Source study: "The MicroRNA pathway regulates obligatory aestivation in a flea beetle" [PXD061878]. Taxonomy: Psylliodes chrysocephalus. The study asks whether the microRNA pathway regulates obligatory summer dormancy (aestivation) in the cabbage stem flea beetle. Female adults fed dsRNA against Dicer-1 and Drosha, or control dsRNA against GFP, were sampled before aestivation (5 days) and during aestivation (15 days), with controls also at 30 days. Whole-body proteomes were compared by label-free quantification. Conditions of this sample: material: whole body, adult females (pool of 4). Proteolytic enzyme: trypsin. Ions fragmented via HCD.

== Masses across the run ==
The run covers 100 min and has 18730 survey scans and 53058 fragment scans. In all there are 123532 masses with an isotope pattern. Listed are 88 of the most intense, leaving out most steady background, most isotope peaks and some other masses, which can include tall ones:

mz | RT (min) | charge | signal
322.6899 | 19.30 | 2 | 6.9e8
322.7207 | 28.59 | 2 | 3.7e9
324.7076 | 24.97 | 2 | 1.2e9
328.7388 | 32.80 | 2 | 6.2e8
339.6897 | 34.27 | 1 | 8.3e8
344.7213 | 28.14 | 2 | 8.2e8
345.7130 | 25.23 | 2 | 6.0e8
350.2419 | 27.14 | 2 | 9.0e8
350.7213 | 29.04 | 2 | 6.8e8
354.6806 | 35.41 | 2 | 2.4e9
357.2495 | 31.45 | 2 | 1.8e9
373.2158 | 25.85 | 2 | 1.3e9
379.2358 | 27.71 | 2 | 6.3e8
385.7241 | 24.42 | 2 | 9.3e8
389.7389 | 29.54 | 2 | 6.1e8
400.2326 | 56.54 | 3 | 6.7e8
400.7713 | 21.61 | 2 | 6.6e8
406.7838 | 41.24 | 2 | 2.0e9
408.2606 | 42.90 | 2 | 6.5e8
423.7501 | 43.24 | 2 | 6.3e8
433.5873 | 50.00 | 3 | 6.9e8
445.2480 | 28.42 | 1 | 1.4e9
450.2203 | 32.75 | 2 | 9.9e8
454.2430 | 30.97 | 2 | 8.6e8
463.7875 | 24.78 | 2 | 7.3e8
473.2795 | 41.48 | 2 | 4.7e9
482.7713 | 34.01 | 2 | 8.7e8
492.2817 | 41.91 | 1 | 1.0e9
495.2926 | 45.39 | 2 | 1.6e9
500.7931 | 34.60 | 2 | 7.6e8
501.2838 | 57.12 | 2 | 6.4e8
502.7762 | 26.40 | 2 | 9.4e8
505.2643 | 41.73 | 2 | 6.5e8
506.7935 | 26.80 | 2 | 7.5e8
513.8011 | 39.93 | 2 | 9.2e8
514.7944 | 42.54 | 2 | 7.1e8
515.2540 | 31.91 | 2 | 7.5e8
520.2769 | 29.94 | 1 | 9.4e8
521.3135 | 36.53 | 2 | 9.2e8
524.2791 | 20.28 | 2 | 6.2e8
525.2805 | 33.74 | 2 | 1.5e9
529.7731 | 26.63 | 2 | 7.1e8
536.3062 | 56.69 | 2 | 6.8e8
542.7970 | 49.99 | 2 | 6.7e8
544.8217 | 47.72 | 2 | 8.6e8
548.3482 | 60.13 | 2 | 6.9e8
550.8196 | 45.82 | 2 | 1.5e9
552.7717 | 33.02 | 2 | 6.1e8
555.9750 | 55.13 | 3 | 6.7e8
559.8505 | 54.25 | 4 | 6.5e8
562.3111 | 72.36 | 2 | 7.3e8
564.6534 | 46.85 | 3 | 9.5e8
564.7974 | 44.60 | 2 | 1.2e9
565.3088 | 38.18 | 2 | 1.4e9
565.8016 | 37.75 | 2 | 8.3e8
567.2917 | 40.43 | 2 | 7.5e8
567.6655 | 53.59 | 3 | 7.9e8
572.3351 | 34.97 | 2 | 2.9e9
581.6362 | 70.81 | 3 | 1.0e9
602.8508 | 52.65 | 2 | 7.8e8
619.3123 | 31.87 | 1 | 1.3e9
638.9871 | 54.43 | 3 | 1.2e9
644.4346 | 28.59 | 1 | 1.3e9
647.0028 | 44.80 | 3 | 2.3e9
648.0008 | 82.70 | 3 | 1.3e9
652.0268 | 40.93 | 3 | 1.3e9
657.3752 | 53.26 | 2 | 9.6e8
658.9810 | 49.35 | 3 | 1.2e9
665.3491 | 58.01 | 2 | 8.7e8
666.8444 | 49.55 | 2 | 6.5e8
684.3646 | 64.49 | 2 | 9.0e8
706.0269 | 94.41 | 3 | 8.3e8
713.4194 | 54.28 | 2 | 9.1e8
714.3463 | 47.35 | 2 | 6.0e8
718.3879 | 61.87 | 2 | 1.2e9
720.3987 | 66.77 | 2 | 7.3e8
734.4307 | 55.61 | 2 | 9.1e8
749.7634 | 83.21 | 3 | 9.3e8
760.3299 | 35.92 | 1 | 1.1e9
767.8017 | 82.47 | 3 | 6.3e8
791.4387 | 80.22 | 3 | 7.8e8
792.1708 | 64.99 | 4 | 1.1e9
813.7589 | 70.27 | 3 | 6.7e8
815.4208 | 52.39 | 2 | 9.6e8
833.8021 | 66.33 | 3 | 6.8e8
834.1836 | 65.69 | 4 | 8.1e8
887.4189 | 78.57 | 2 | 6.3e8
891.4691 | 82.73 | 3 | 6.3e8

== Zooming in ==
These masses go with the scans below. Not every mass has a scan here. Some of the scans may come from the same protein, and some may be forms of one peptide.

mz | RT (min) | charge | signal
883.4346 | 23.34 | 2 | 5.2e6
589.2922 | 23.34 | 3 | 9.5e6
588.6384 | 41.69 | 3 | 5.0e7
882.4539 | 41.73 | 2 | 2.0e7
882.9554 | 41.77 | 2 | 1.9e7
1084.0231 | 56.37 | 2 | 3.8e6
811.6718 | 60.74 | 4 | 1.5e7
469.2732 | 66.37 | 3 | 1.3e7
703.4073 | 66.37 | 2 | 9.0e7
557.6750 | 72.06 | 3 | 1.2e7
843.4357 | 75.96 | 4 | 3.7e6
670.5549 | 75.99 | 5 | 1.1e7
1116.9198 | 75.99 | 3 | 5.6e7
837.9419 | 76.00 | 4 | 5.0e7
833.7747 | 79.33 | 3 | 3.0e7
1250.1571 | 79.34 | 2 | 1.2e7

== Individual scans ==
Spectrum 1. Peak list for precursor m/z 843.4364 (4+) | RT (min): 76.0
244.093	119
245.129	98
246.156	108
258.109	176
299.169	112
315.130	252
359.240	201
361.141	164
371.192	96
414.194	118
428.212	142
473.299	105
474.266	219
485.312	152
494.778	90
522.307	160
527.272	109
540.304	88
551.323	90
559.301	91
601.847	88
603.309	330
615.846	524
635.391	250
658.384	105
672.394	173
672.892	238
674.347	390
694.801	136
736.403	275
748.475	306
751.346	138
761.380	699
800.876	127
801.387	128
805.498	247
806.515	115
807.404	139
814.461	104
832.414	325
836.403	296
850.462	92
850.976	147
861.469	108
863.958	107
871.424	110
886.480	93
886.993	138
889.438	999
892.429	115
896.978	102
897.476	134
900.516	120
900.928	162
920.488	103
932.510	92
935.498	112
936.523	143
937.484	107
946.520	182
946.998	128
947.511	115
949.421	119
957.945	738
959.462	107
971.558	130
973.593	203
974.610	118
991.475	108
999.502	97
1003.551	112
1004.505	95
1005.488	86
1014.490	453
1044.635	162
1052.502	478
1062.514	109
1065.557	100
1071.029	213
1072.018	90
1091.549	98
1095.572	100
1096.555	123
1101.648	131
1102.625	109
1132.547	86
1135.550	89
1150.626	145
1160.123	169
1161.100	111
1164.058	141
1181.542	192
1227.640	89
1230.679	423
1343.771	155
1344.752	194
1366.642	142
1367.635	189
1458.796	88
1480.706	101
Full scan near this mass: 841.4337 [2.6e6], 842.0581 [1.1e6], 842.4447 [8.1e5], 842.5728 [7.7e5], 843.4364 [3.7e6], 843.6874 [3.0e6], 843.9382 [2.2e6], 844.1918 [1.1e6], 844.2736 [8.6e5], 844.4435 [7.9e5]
Best hit: ILGTHIIGPAAGELINEAVLGQEYGASAEDIAR with a sodium ion in place of a proton (+21.982 Da) (unlocalised) (confidence 90%)
Source protein: Dihydrolipoyl dehydrogenase (PSYICH_LOCUS2886, A0A9P0G820)
Labelled peaks:
246.156: y2+
258.109: int. QE
299.169: int. LGQ
315.130: int. GQE
359.240: y3+
371.192: int. AGEL
428.212: int. LGQE
474.266: y4+
522.307: b5+
551.323: b12++
603.309: y5+
615.846: b13++
635.391: b6+
672.394: b14++
672.892: b14++ 13C
674.347: y6+
748.475: b7+
761.380: y7+
805.498: b8+
832.414: y8+
861.469: b17++
871.424: y9-H2O+
889.438: y9+
896.978: b18++
897.476: b18++ 13C
900.928: y17++
946.520: b19++
949.421: y18-NH3++
957.945: y18++
973.593: b10+
1005.488: y19-H2O++
1014.490: y19++
1044.635: b11+
1052.502: y10+
1062.514: y20-NH3++
1071.029: y20++
1101.648: b12+
1135.550: y21++
1160.123: b23++
1164.058: y22++
1181.542: y11+
1230.679: b13+
1343.771: b14+
1366.642: y13+
1367.635: y13+ 13C

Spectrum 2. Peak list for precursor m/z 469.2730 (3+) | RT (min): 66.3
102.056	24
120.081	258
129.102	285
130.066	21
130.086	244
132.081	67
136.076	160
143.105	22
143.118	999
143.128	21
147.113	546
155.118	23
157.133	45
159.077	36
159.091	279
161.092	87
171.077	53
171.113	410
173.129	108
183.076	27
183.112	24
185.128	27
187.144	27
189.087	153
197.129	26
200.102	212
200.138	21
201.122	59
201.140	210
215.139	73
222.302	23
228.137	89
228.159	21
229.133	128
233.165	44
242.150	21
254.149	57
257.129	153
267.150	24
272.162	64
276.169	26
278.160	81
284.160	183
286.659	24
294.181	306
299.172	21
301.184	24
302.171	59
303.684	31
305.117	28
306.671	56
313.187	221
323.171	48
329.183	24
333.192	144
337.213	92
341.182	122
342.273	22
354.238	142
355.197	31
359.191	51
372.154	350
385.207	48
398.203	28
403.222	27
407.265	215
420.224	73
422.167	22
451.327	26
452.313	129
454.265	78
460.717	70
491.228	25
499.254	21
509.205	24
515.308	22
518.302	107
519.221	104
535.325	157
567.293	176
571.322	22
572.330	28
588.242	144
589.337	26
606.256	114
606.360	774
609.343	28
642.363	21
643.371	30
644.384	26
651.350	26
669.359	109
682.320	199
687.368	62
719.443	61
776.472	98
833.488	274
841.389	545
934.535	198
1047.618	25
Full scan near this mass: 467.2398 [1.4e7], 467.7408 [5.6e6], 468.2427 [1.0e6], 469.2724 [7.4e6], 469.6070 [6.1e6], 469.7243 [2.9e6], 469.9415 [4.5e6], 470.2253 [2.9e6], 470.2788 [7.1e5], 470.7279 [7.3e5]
Best hit: AVTSLTGGIAQLFK (confidence 99%)
Source protein: Dihydrolipoyl dehydrogenase (PSYICH_LOCUS2886, A0A9P0G820)
Labelled peaks:
120.081: Imm-F
129.102: y1-H2O+
130.086: y1-NH3+
143.118: a2+
147.113: y1+
157.133: int. IA-CO
159.077: int. TG
161.092: int. TS-CO
171.077: int. TS-H2O
171.113: b2+
173.129: int. VT-CO
183.112: int. VT-H2O
185.128: int. IA
187.144: int. LT-CO
189.087: int. TS
197.129: int. LT-H2O
200.102: int. AQ
201.122: int. VT
215.139: int. LT
242.150: int. QL
254.149: b3-H2O+
272.162: b3+
276.169: y2-H2O+
284.160: int. TSL-H2O
294.181: y2+
299.172: int. GGIA
302.171: int. TSL
303.684: y5++
313.187: int. IAQ
329.183: int. LTGG
341.182: b4-H2O+
359.191: b4+
403.222: int. TSLT
407.265: y3+
454.265: b5-H2O+
515.308: y10-H2O++
518.302: y4-NH3+
535.325: y4+
589.337: y5-NH3+
606.360: y5+
609.343: y12-H2O++
669.359: b8-H2O+
687.368: b8+
719.443: y6+
776.472: y7+
833.488: y8+
934.535: y9+
1047.618: y10+

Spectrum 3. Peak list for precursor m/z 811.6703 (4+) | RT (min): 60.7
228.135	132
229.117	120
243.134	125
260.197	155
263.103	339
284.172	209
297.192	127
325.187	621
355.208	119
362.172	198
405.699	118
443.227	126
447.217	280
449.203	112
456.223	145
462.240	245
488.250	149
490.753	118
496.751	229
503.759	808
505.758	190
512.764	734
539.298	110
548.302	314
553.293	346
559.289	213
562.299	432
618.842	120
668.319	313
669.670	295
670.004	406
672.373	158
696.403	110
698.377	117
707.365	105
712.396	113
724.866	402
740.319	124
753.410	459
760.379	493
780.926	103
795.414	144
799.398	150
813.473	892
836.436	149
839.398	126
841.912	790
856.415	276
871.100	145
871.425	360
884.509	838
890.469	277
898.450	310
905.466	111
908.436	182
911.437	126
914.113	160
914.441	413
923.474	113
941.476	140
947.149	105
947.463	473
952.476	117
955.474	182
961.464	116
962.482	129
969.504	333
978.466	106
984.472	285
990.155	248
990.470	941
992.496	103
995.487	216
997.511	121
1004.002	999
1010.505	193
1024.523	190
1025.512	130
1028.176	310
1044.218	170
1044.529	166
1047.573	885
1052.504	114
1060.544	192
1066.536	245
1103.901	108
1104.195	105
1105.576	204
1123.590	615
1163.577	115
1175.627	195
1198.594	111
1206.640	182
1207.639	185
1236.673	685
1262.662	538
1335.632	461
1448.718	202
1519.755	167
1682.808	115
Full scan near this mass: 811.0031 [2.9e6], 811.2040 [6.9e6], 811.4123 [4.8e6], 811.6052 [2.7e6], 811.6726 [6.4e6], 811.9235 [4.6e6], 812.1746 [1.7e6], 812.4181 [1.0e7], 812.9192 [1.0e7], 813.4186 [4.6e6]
Best hit: IPVNSHFQTVLPNIYAIGDC(cam)IHGPMLAHK at M+1 (confidence 98%)
Source protein: Dihydrolipoyl dehydrogenase (PSYICH_LOCUS2886, A0A9P0G820)
Labelled peaks:
228.135: int. NI
284.172: y2+
325.187: int. LPN
355.208: y3+
462.240: b8++
488.250: int. PNIY
503.759: b9-H2O++
512.764: b9++
553.293: b10-H2O++
559.289: int. PNIYA
562.299: b10++
618.842: b11++
668.319: y12++
669.670: y18+++
670.004: y18+++ 13C
672.373: int. PNIYAI
707.365: y19+++
724.866: y13++
753.410: y7+
760.379: y14++
780.926: b14++
795.414: b7+
841.912: y15++
890.469: y8+
898.450: y16++
905.466: b8-H2O+
923.474: b8+
955.474: y17++
995.487: y18-NH3++
1004.002: y18++
1024.523: b9+
1060.544: y19++
1105.576: b10-H2O+
1123.590: b10+
1163.577: y10+
1236.673: b11+
1335.632: y12+
1448.718: y13+
1519.755: y14+
1682.808: y15+

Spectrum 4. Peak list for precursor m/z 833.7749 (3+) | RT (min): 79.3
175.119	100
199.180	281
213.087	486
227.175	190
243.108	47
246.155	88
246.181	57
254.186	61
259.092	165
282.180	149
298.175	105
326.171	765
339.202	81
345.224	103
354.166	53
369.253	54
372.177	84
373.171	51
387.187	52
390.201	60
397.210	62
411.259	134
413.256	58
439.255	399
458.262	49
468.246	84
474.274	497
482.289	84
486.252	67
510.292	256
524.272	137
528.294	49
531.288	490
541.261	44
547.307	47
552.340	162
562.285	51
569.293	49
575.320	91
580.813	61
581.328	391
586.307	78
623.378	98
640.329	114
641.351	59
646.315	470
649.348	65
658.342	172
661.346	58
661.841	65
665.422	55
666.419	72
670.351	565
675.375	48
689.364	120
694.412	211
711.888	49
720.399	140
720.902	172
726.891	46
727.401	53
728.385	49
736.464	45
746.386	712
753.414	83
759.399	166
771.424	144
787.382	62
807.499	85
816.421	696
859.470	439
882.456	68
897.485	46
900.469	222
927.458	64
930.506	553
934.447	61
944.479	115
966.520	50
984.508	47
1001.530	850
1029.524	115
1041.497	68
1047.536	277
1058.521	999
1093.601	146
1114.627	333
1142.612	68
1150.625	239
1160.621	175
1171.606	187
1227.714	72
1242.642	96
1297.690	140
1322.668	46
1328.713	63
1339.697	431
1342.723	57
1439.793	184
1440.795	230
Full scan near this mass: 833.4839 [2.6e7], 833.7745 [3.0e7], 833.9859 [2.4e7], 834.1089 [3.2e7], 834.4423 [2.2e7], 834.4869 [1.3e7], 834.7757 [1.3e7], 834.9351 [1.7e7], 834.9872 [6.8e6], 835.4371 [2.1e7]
Best hit: LGSEVTAIEFLPAIGGQGIDGEVAR (confidence 99%)
Source protein: Dihydrolipoyl dehydrogenase (PSYICH_LOCUS2886, A0A9P0G820)
Labelled peaks:
175.119: y1+
243.108: int. GGQ
246.155: y2+
282.180: int. LPA
339.202: int. PAIG
345.224: y3+
373.171: int. GSEV
387.187: b4+
390.201: int. IEF
458.262: a5+
468.246: b5-H2O+
486.252: b5+
531.288: y5+
569.293: b6-H2O+
586.307: y12++
640.329: b7-H2O+
646.315: y6+
658.342: b7+
661.346: y14-H2O++
661.841: y14-NH3++
670.351: y14++
726.891: y15++
753.414: b8-H2O+
759.399: y7+
771.424: b8+
816.421: y8+
882.456: b9-H2O+
900.469: b9+
927.458: y9-NH3+
944.479: y9+
1029.524: b10-H2O+
1041.497: y11-NH3+
1047.536: b10+
1058.521: y11+
1142.612: b11-H2O+
1160.621: b11+
1171.606: y12+
1242.642: y13+
1322.668: y14-NH3+
1328.713: b13+
1339.697: y14+

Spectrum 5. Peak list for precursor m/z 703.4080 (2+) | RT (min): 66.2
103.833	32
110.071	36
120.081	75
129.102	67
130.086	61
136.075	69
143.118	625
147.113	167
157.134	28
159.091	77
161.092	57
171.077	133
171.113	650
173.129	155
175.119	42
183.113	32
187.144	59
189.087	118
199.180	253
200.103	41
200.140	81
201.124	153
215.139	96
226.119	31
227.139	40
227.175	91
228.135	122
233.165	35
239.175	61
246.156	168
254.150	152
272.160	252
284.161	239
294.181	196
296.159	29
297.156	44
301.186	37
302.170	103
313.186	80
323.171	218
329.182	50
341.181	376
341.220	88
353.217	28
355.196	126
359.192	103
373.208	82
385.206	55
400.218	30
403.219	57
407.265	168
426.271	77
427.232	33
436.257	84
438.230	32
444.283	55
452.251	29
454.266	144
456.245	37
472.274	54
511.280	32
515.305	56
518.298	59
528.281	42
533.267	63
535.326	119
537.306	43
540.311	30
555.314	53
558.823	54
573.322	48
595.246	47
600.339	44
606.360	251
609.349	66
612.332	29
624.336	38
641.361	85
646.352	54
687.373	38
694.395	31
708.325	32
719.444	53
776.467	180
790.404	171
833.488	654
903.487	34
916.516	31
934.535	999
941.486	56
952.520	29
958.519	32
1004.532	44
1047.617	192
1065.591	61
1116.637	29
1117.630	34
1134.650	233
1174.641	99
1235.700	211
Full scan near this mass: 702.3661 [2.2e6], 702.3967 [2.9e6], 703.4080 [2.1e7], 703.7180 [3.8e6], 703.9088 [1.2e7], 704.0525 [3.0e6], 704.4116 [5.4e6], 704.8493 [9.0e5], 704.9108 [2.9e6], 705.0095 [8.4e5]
Same neutral mass as scan 2, in a different charge state and at about the same time. The peaks in common include that scan's y3+, y4+, y5+, y6+, y7+, y8+, y9+ and y10+.
Best hit: AVTSLTGGIAQLFK (confidence 99%)
Source protein: Dihydrolipoyl dehydrogenase (PSYICH_LOCUS2886, A0A9P0G820)
Labelled peaks:
120.081: Imm-F
129.102: y1-H2O+
130.086: y1-NH3+
143.118: a2+
147.113: y1+
161.092: int. TS-CO
171.077: int. TS-H2O
171.113: b2+
173.129: int. VT-CO
183.113: int. VT-H2O
187.144: int. LT-CO
189.087: int. TS
200.103: int. AQ
201.124: int. VT
215.139: int. LT
228.135: int. GGI
254.150: b3-H2O+
272.160: b3+
284.161: int. TSL-H2O
294.181: y2+
302.170: int. TSL
313.186: int. IAQ
329.182: int. LTGG
341.181: b4-H2O+
359.192: b4+
403.219: int. TSLT
407.265: y3+
426.271: int. IAQL
444.283: a5+
454.266: b5-H2O+
472.274: b5+
515.305: y10-H2O++
518.298: y4-NH3+
535.326: y4+
555.314: b6-H2O+
558.823: y11-H2O++
573.322: b6+
606.360: y5+
609.349: y12-H2O++
612.332: b7-H2O+
687.373: b8+
694.395: parent-H2O++
719.444: y6+
776.467: y7+
833.488: y8+
916.516: y9-H2O+
934.535: y9+
1047.617: y10+
1116.637: y11-H2O+
1117.630: y11-NH3+
1134.650: y11+
1235.700: y12+

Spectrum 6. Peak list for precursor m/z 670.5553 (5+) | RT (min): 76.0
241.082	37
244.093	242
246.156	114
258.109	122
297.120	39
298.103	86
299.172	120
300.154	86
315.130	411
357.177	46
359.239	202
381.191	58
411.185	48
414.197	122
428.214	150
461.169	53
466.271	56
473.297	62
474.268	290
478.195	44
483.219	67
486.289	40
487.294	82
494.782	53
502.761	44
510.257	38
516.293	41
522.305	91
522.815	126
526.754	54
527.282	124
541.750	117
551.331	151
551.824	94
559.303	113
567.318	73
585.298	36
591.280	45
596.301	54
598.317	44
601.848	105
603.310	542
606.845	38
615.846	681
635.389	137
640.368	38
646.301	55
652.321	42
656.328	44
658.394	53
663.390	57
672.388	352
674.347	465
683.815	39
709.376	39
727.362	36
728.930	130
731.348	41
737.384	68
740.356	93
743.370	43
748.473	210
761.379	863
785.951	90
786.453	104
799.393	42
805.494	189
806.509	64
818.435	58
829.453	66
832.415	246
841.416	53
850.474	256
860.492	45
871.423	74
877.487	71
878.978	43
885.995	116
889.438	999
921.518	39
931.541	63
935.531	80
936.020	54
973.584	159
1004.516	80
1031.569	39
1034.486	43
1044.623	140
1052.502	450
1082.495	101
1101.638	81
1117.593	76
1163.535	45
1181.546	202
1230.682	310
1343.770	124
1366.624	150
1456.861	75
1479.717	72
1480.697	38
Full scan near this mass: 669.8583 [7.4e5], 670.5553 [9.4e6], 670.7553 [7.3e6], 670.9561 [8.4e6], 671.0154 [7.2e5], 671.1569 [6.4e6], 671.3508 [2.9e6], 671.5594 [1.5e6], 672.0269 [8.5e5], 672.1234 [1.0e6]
Against scan 1, the neutral mass is about 21.98 Da lighter. Recurring here: scan 1's y5+, y6+, y7+, y8+, y9+, y10+, y11+ and y13+. Moved by the same mass, divided by the ion's charge: that scan's b17++ to 850.474, b18++ to 885.995, b19++ to 935.531.
Best hit: ILGTHIIGPAAGELINEAVLGQEYGASAEDIAR (confidence 99%)
Source protein: Dihydrolipoyl dehydrogenase (PSYICH_LOCUS2886, A0A9P0G820)
Labelled peaks:
244.093: int. NE
246.156: y2+
258.109: int. QE
297.120: int. NEA-H2O
299.172: int. LGQ
300.154: int. GEL
315.130: int. NEA
357.177: int. INE
359.239: y3+
381.191: y7++
414.197: int. NEAV
428.214: int. INEA
474.268: y4+
478.195: int. GQEY
487.294: b10++
522.305: b5+
522.815: b11++
526.754: y10++
551.331: b12++
585.298: y5-H2O+
591.280: y11++
603.310: y5+
606.845: b13-H2O++
615.846: b13++
635.389: b6+
646.301: y12-H2O++
663.390: b14-H2O++
672.388: b14++
674.347: y6+
683.815: y13++
728.930: b15++
731.348: y14-H2O++
740.356: y14++
743.370: y7-H2O+
748.473: b7+
761.379: y7+
785.951: b16++
786.453: b16++ 13C
805.494: b8+
832.415: y8+
850.474: b17++
871.423: y9-H2O+
877.487: b18-NH3++
885.995: b18++
889.438: y9+
935.531: b19++
973.584: b10+
1034.486: y10-H2O+
1044.623: b11+
1052.502: y10+
1101.638: b12+
1163.535: y11-H2O+
1181.546: y11+
1230.682: b13+
1343.770: b14+
1366.624: y13+
1456.861: b15+
1479.717: y14+

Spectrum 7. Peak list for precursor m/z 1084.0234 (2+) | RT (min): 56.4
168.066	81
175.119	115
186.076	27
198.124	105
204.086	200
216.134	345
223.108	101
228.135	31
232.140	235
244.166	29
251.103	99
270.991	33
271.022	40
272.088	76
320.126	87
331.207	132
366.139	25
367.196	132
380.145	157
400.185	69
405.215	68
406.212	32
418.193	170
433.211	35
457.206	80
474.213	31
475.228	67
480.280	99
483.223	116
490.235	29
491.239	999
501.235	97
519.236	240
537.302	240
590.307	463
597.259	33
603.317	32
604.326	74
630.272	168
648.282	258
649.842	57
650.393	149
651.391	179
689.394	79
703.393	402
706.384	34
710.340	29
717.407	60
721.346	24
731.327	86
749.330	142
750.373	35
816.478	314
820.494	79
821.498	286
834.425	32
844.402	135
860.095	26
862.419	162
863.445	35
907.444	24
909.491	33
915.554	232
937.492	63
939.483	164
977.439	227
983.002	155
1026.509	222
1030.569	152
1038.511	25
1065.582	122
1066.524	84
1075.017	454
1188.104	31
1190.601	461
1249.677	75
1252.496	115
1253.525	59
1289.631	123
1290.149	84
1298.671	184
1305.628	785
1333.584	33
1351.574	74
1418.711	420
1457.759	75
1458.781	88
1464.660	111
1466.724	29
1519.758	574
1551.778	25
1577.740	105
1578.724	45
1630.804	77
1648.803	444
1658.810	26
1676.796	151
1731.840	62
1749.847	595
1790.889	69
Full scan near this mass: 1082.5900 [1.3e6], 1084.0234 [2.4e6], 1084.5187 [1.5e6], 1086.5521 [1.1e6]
Best hit: DSSKTETLDC(cam)DVLLVC(cam)VGR (confidence 99%)
Source protein: Dihydrolipoyl dehydrogenase (PSYICH_LOCUS2886, A0A9P0G820)
Labelled peaks:
175.119: y1+
198.124: int. SK-H2O
216.134: int. SK
232.140: y2+
272.088: b3-H2O+
331.207: y3+
400.185: b4-H2O+
418.193: b4+
474.213: y4-NH3+
491.239: y4+
501.235: b5-H2O+
519.236: b5+
590.307: y5+
630.272: b6-H2O+
648.282: b6+
703.393: y6+
731.327: b7-H2O+
749.330: b7+
816.478: y7+
834.425: a8+
844.402: b8-H2O+
862.419: b8+
915.554: y8+
939.483: y16++
977.439: b9+
983.002: y17++
1026.509: y18++
1030.569: y9+
1075.017: parent-H2O++
1190.601: y10+
1252.496: b11+
1305.628: y11+
1351.574: b12+
1418.711: y12+
1464.660: b13+
1519.758: y13+
1577.740: b14+
1630.804: y14-H2O+
1648.803: y14+
1658.810: b15-H2O+
1676.796: b15+
1731.840: y15-H2O+
1749.847: y15+

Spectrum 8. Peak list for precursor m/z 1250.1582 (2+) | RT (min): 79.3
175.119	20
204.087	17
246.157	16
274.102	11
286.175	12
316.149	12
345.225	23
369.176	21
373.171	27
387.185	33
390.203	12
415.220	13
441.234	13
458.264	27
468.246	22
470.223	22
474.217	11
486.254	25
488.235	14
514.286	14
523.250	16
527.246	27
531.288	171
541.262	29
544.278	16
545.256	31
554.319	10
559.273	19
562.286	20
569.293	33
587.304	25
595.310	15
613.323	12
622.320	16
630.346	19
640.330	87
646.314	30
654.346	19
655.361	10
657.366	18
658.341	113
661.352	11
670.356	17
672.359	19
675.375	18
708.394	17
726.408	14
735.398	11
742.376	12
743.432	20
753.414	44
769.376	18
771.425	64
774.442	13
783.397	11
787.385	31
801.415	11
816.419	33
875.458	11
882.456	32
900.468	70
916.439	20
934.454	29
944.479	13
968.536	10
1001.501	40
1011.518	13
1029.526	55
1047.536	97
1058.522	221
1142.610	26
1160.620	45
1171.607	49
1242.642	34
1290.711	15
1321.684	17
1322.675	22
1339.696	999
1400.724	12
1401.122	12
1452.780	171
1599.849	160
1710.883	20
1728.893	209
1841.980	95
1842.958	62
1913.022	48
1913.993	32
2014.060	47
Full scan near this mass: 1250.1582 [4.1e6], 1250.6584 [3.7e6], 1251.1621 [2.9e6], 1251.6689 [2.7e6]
The same neutral mass as scan 4, at another charge and at about the same time. Shared peaks include scan 4's y6+, y8+, y9+, y11+, y12+, y13+, y14+ and y14++.
Best hit: LGSEVTAIEFLPAIGGQGIDGEVAR (confidence 99%)
Source protein: Dihydrolipoyl dehydrogenase (PSYICH_LOCUS2886, A0A9P0G820)
Labelled peaks:
175.119: y1+
246.157: y2+
274.102: int. GSE
286.175: int. TAI
316.149: int. SEV
345.225: y3+
369.176: b4-H2O+
373.171: int. GSEV
387.185: b4+
390.203: int. IEF
415.220: int. TAIE
458.264: a5+
468.246: b5-H2O+
486.254: b5+
531.288: y5+
569.293: b6-H2O+
587.304: b6+
630.346: a7+
640.330: b7-H2O+
646.314: y6+
658.341: b7+
661.352: y14-H2O++
670.356: y14++
742.376: y7-NH3+
743.432: a8+
753.414: b8-H2O+
771.425: b8+
816.419: y8+
882.456: b9-H2O+
900.468: b9+
944.479: y9+
1001.501: y10+
1029.526: b10-H2O+
1047.536: b10+
1058.522: y11+
1142.610: b11-H2O+
1160.620: b11+
1171.607: y12+
1242.642: y13+
1321.684: y14-H2O+
1322.675: y14-NH3+
1339.696: y14+
1452.780: y15+
1599.849: y16+
1710.883: y17-H2O+
1728.893: y17+
1841.980: y18+
1913.022: y19+
2014.060: y20+

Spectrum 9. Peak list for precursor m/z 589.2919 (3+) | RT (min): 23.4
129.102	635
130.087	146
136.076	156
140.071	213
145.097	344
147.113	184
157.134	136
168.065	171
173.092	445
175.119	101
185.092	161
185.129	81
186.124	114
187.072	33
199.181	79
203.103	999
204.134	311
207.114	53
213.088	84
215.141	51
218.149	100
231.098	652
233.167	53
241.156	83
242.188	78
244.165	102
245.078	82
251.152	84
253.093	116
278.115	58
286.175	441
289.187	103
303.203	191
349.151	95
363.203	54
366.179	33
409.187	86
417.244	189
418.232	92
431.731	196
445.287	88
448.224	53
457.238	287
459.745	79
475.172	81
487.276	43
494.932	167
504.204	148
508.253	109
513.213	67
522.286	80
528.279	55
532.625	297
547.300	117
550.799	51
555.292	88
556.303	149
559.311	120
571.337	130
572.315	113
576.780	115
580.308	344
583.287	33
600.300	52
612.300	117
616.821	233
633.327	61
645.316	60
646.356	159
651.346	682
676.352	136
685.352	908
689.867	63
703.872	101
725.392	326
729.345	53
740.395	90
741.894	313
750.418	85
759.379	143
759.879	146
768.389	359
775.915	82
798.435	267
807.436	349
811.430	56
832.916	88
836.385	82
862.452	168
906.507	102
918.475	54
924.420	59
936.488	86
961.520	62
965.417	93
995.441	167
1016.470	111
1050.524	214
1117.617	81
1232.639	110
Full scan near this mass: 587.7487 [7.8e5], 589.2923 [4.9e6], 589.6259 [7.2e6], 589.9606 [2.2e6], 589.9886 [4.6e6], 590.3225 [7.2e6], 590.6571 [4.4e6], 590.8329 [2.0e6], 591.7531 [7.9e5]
Best hit: TEEDLKNEGVAYNVGK (confidence 99%)
Source protein: Dihydrolipoyl dehydrogenase (PSYICH_LOCUS2886, A0A9P0G820)
Labelled peaks:
129.102: y1-H2O+
130.087: y1-NH3+
136.076: Imm-Y
147.113: y1+
186.124: y2-H2O+
203.103: a2+
204.134: y2+
213.088: b2-H2O+
231.098: b2+
286.175: y3-NH3+
303.203: y3+
349.151: int. AYN
417.244: y4+
459.745: y9-H2O++
475.172: b4+
580.308: y5+
583.287: parent-H2O+++
646.356: y12++
651.346: y6+
703.872: y13++
750.418: y7+
759.379: y14-H2O++
759.879: y14-NH3++
768.389: y14++
807.436: y8+
832.916: y15++
918.475: y9-H2O+
936.488: y9+
1050.524: y10+
Probably mixed in: TALIHDGVVHGLHEAAK [z=3] - b2+ 173.092, y2+ 218.149, y3+ 289.187, y4+ 418.232, y5+ 555.292, y7+ 725.392, y8+ 862.452, b9+ 906.507, y9+ 961.520, y11+ 1117.617, y12+ 1232.639

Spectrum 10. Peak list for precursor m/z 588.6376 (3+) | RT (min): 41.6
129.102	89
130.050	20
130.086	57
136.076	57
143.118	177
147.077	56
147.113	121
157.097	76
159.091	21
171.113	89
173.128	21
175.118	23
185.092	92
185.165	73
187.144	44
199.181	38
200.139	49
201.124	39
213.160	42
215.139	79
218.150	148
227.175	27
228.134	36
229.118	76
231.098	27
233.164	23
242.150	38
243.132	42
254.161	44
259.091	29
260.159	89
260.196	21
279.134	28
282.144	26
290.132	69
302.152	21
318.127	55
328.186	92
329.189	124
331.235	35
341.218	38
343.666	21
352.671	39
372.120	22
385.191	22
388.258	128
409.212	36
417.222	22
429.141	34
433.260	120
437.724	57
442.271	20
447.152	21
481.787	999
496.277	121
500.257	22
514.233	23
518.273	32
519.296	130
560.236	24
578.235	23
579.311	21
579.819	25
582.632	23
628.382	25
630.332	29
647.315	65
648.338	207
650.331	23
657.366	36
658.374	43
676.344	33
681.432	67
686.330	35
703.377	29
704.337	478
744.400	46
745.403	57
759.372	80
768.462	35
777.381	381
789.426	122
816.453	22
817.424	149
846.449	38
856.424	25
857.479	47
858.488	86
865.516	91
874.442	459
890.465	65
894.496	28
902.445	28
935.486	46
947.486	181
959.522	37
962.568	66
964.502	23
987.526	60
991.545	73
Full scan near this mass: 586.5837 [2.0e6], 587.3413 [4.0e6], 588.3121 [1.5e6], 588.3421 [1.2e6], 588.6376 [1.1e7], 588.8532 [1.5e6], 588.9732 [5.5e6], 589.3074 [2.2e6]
Best hit: RPYTEGLGLEEMGIAK (confidence 99%)
Source protein: Dihydrolipoyl dehydrogenase (PSYICH_LOCUS2886, A0A9P0G820)
Labelled peaks:
129.102: y1-H2O+
130.086: y1-NH3+
136.076: Imm-Y
143.118: int. GL-CO
147.113: y1+
171.113: int. GL
200.139: y2-H2O+
201.124: y2-NH3+
215.139: int. LE-CO
218.150: y2+
228.134: int. GLG
231.098: int. TE
242.150: int. GIA
243.132: int. LE
254.161: b2+
259.091: int. EE
302.152: int. MGI
331.235: y3+
341.218: int. GLGL
343.666: b6-H2O++
352.671: b6++
388.258: y4+
409.212: b7++
417.222: b3+
437.724: b8++
447.152: int. EEMG
500.257: b4-H2O+
518.273: b4+
519.296: y5+
582.632: parent-H2O+++
630.332: y6-H2O+
647.315: b5+
648.338: y6+
676.344: a6+
686.330: b6-H2O+
704.337: b6+
759.372: y7-H2O+
777.381: y7+
789.426: a7+
817.424: b7+
846.449: a8+
856.424: b8-H2O+
874.442: b8+
890.465: y8+
947.486: y9+
987.526: b9+

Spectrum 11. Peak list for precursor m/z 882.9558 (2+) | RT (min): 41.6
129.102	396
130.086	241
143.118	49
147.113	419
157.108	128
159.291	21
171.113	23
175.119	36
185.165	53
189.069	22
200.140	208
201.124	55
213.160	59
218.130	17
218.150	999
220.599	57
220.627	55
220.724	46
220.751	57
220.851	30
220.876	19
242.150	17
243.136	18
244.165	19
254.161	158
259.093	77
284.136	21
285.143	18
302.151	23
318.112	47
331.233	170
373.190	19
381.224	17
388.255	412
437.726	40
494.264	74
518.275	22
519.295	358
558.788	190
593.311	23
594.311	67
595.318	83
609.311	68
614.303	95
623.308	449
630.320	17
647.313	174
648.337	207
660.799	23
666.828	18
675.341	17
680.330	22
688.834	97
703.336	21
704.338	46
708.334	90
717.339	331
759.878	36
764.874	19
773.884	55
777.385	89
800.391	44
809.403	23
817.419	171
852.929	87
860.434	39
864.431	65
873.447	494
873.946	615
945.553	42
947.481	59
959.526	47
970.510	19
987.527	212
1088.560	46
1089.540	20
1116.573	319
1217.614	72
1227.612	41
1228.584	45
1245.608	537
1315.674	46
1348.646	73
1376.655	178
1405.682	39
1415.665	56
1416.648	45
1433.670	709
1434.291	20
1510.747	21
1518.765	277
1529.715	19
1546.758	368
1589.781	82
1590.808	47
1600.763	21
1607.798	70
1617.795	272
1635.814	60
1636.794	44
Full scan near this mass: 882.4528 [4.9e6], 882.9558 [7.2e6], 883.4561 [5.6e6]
Best hit: RPYTEGLGLEEMGIAK at M+1 (confidence 99%)
Source protein: Dihydrolipoyl dehydrogenase (PSYICH_LOCUS2886, A0A9P0G820)
Labelled peaks:
129.102: y1-H2O+
130.086: y1-NH3+
143.118: int. GL-CO
147.113: y1+
171.113: int. GL
189.069: int. MG
200.140: y2-H2O+
201.124: y2-NH3+
218.150: y2+
242.150: int. GIA
243.136: int. LE
254.161: b2+
259.093: int. EE
302.151: int. MGI
318.112: int. EMG
331.233: y3+
373.190: int. MGIA
388.255: y4+
437.726: b8++
494.264: b9++
518.275: b4+
519.295: y5+
558.788: b10++
614.303: b11-H2O++
623.308: b11++
647.313: b5+
648.337: y6+
688.834: b12++
704.338: b6+
708.334: b13-H2O++
717.339: b13++
764.874: b14-H2O++
773.884: b14++
777.385: y7+
800.391: b7-NH3+
809.403: b15++
817.419: b7+
873.447: parent-H2O++
873.946: parent-NH3++
947.481: y9+
959.526: a9+
987.527: b9+
1116.573: b10+
1217.614: a11+
1227.612: b11-H2O+
1228.584: b11-NH3+
1245.608: b11+
1376.655: b12+
1405.682: a13+
1415.665: b13-H2O+
1416.648: b13-NH3+
1433.670: b13+
1510.747: y14+
1518.765: a14+
1529.715: b14-NH3+
1546.758: b14+
1589.781: y15-H2O+
1600.763: b15-NH3+
1607.798: y15+
1617.795: b15+

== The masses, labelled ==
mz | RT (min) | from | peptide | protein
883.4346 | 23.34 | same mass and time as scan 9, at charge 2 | TEEDLKNEGVAYNVGK | Dihydrolipoyl dehydrogenase (A0A9P0G820)
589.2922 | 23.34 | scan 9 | TEEDLKNEGVAYNVGK | Dihydrolipoyl dehydrogenase (A0A9P0G820)
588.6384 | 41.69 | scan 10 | RPYTEGLGLEEMGIAK | Dihydrolipoyl dehydrogenase (A0A9P0G820)
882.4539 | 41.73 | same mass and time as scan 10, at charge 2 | RPYTEGLGLEEMGIAK | Dihydrolipoyl dehydrogenase (A0A9P0G820)
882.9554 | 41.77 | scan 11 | RPYTEGLGLEEMGIAK at M+1 | Dihydrolipoyl dehydrogenase (A0A9P0G820)
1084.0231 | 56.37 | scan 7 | DSSKTETLDC(cam)DVLLVC(cam)VGR | Dihydrolipoyl dehydrogenase (A0A9P0G820)
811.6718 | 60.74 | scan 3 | IPVNSHFQTVLPNIYAIGDC(cam)IHGPMLAHK at M+1 | Dihydrolipoyl dehydrogenase (A0A9P0G820)
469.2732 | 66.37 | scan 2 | AVTSLTGGIAQLFK | Dihydrolipoyl dehydrogenase (A0A9P0G820)
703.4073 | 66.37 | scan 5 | AVTSLTGGIAQLFK | Dihydrolipoyl dehydrogenase (A0A9P0G820)
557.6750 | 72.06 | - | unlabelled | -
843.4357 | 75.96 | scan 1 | ILGTHIIGPAAGELINEAVLGQEYGASAEDIAR with a sodium ion in place of a proton (+21.982 Da); the site is not settled | Dihydrolipoyl dehydrogenase (A0A9P0G820)
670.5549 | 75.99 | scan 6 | ILGTHIIGPAAGELINEAVLGQEYGASAEDIAR | Dihydrolipoyl dehydrogenase (A0A9P0G820)
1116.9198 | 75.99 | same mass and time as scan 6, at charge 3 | ILGTHIIGPAAGELINEAVLGQEYGASAEDIAR | Dihydrolipoyl dehydrogenase (A0A9P0G820)
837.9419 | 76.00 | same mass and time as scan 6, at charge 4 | ILGTHIIGPAAGELINEAVLGQEYGASAEDIAR | Dihydrolipoyl dehydrogenase (A0A9P0G820)
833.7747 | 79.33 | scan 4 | LGSEVTAIEFLPAIGGQGIDGEVAR | Dihydrolipoyl dehydrogenase (A0A9P0G820)
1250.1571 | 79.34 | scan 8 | LGSEVTAIEFLPAIGGQGIDGEVAR | Dihydrolipoyl dehydrogenase (A0A9P0G820)

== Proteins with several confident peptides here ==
- Scans 1, 2, 3, 4, 5, 6, 7, 8, 9, 10 and 11: 7 peptides of Dihydrolipoyl dehydrogenase (PSYICH_LOCUS2886, A0A9P0G820). These scans cover residues 127-140, 232-256, 294-328, 334-362, 402-417 and 447-479 of its 506 residues.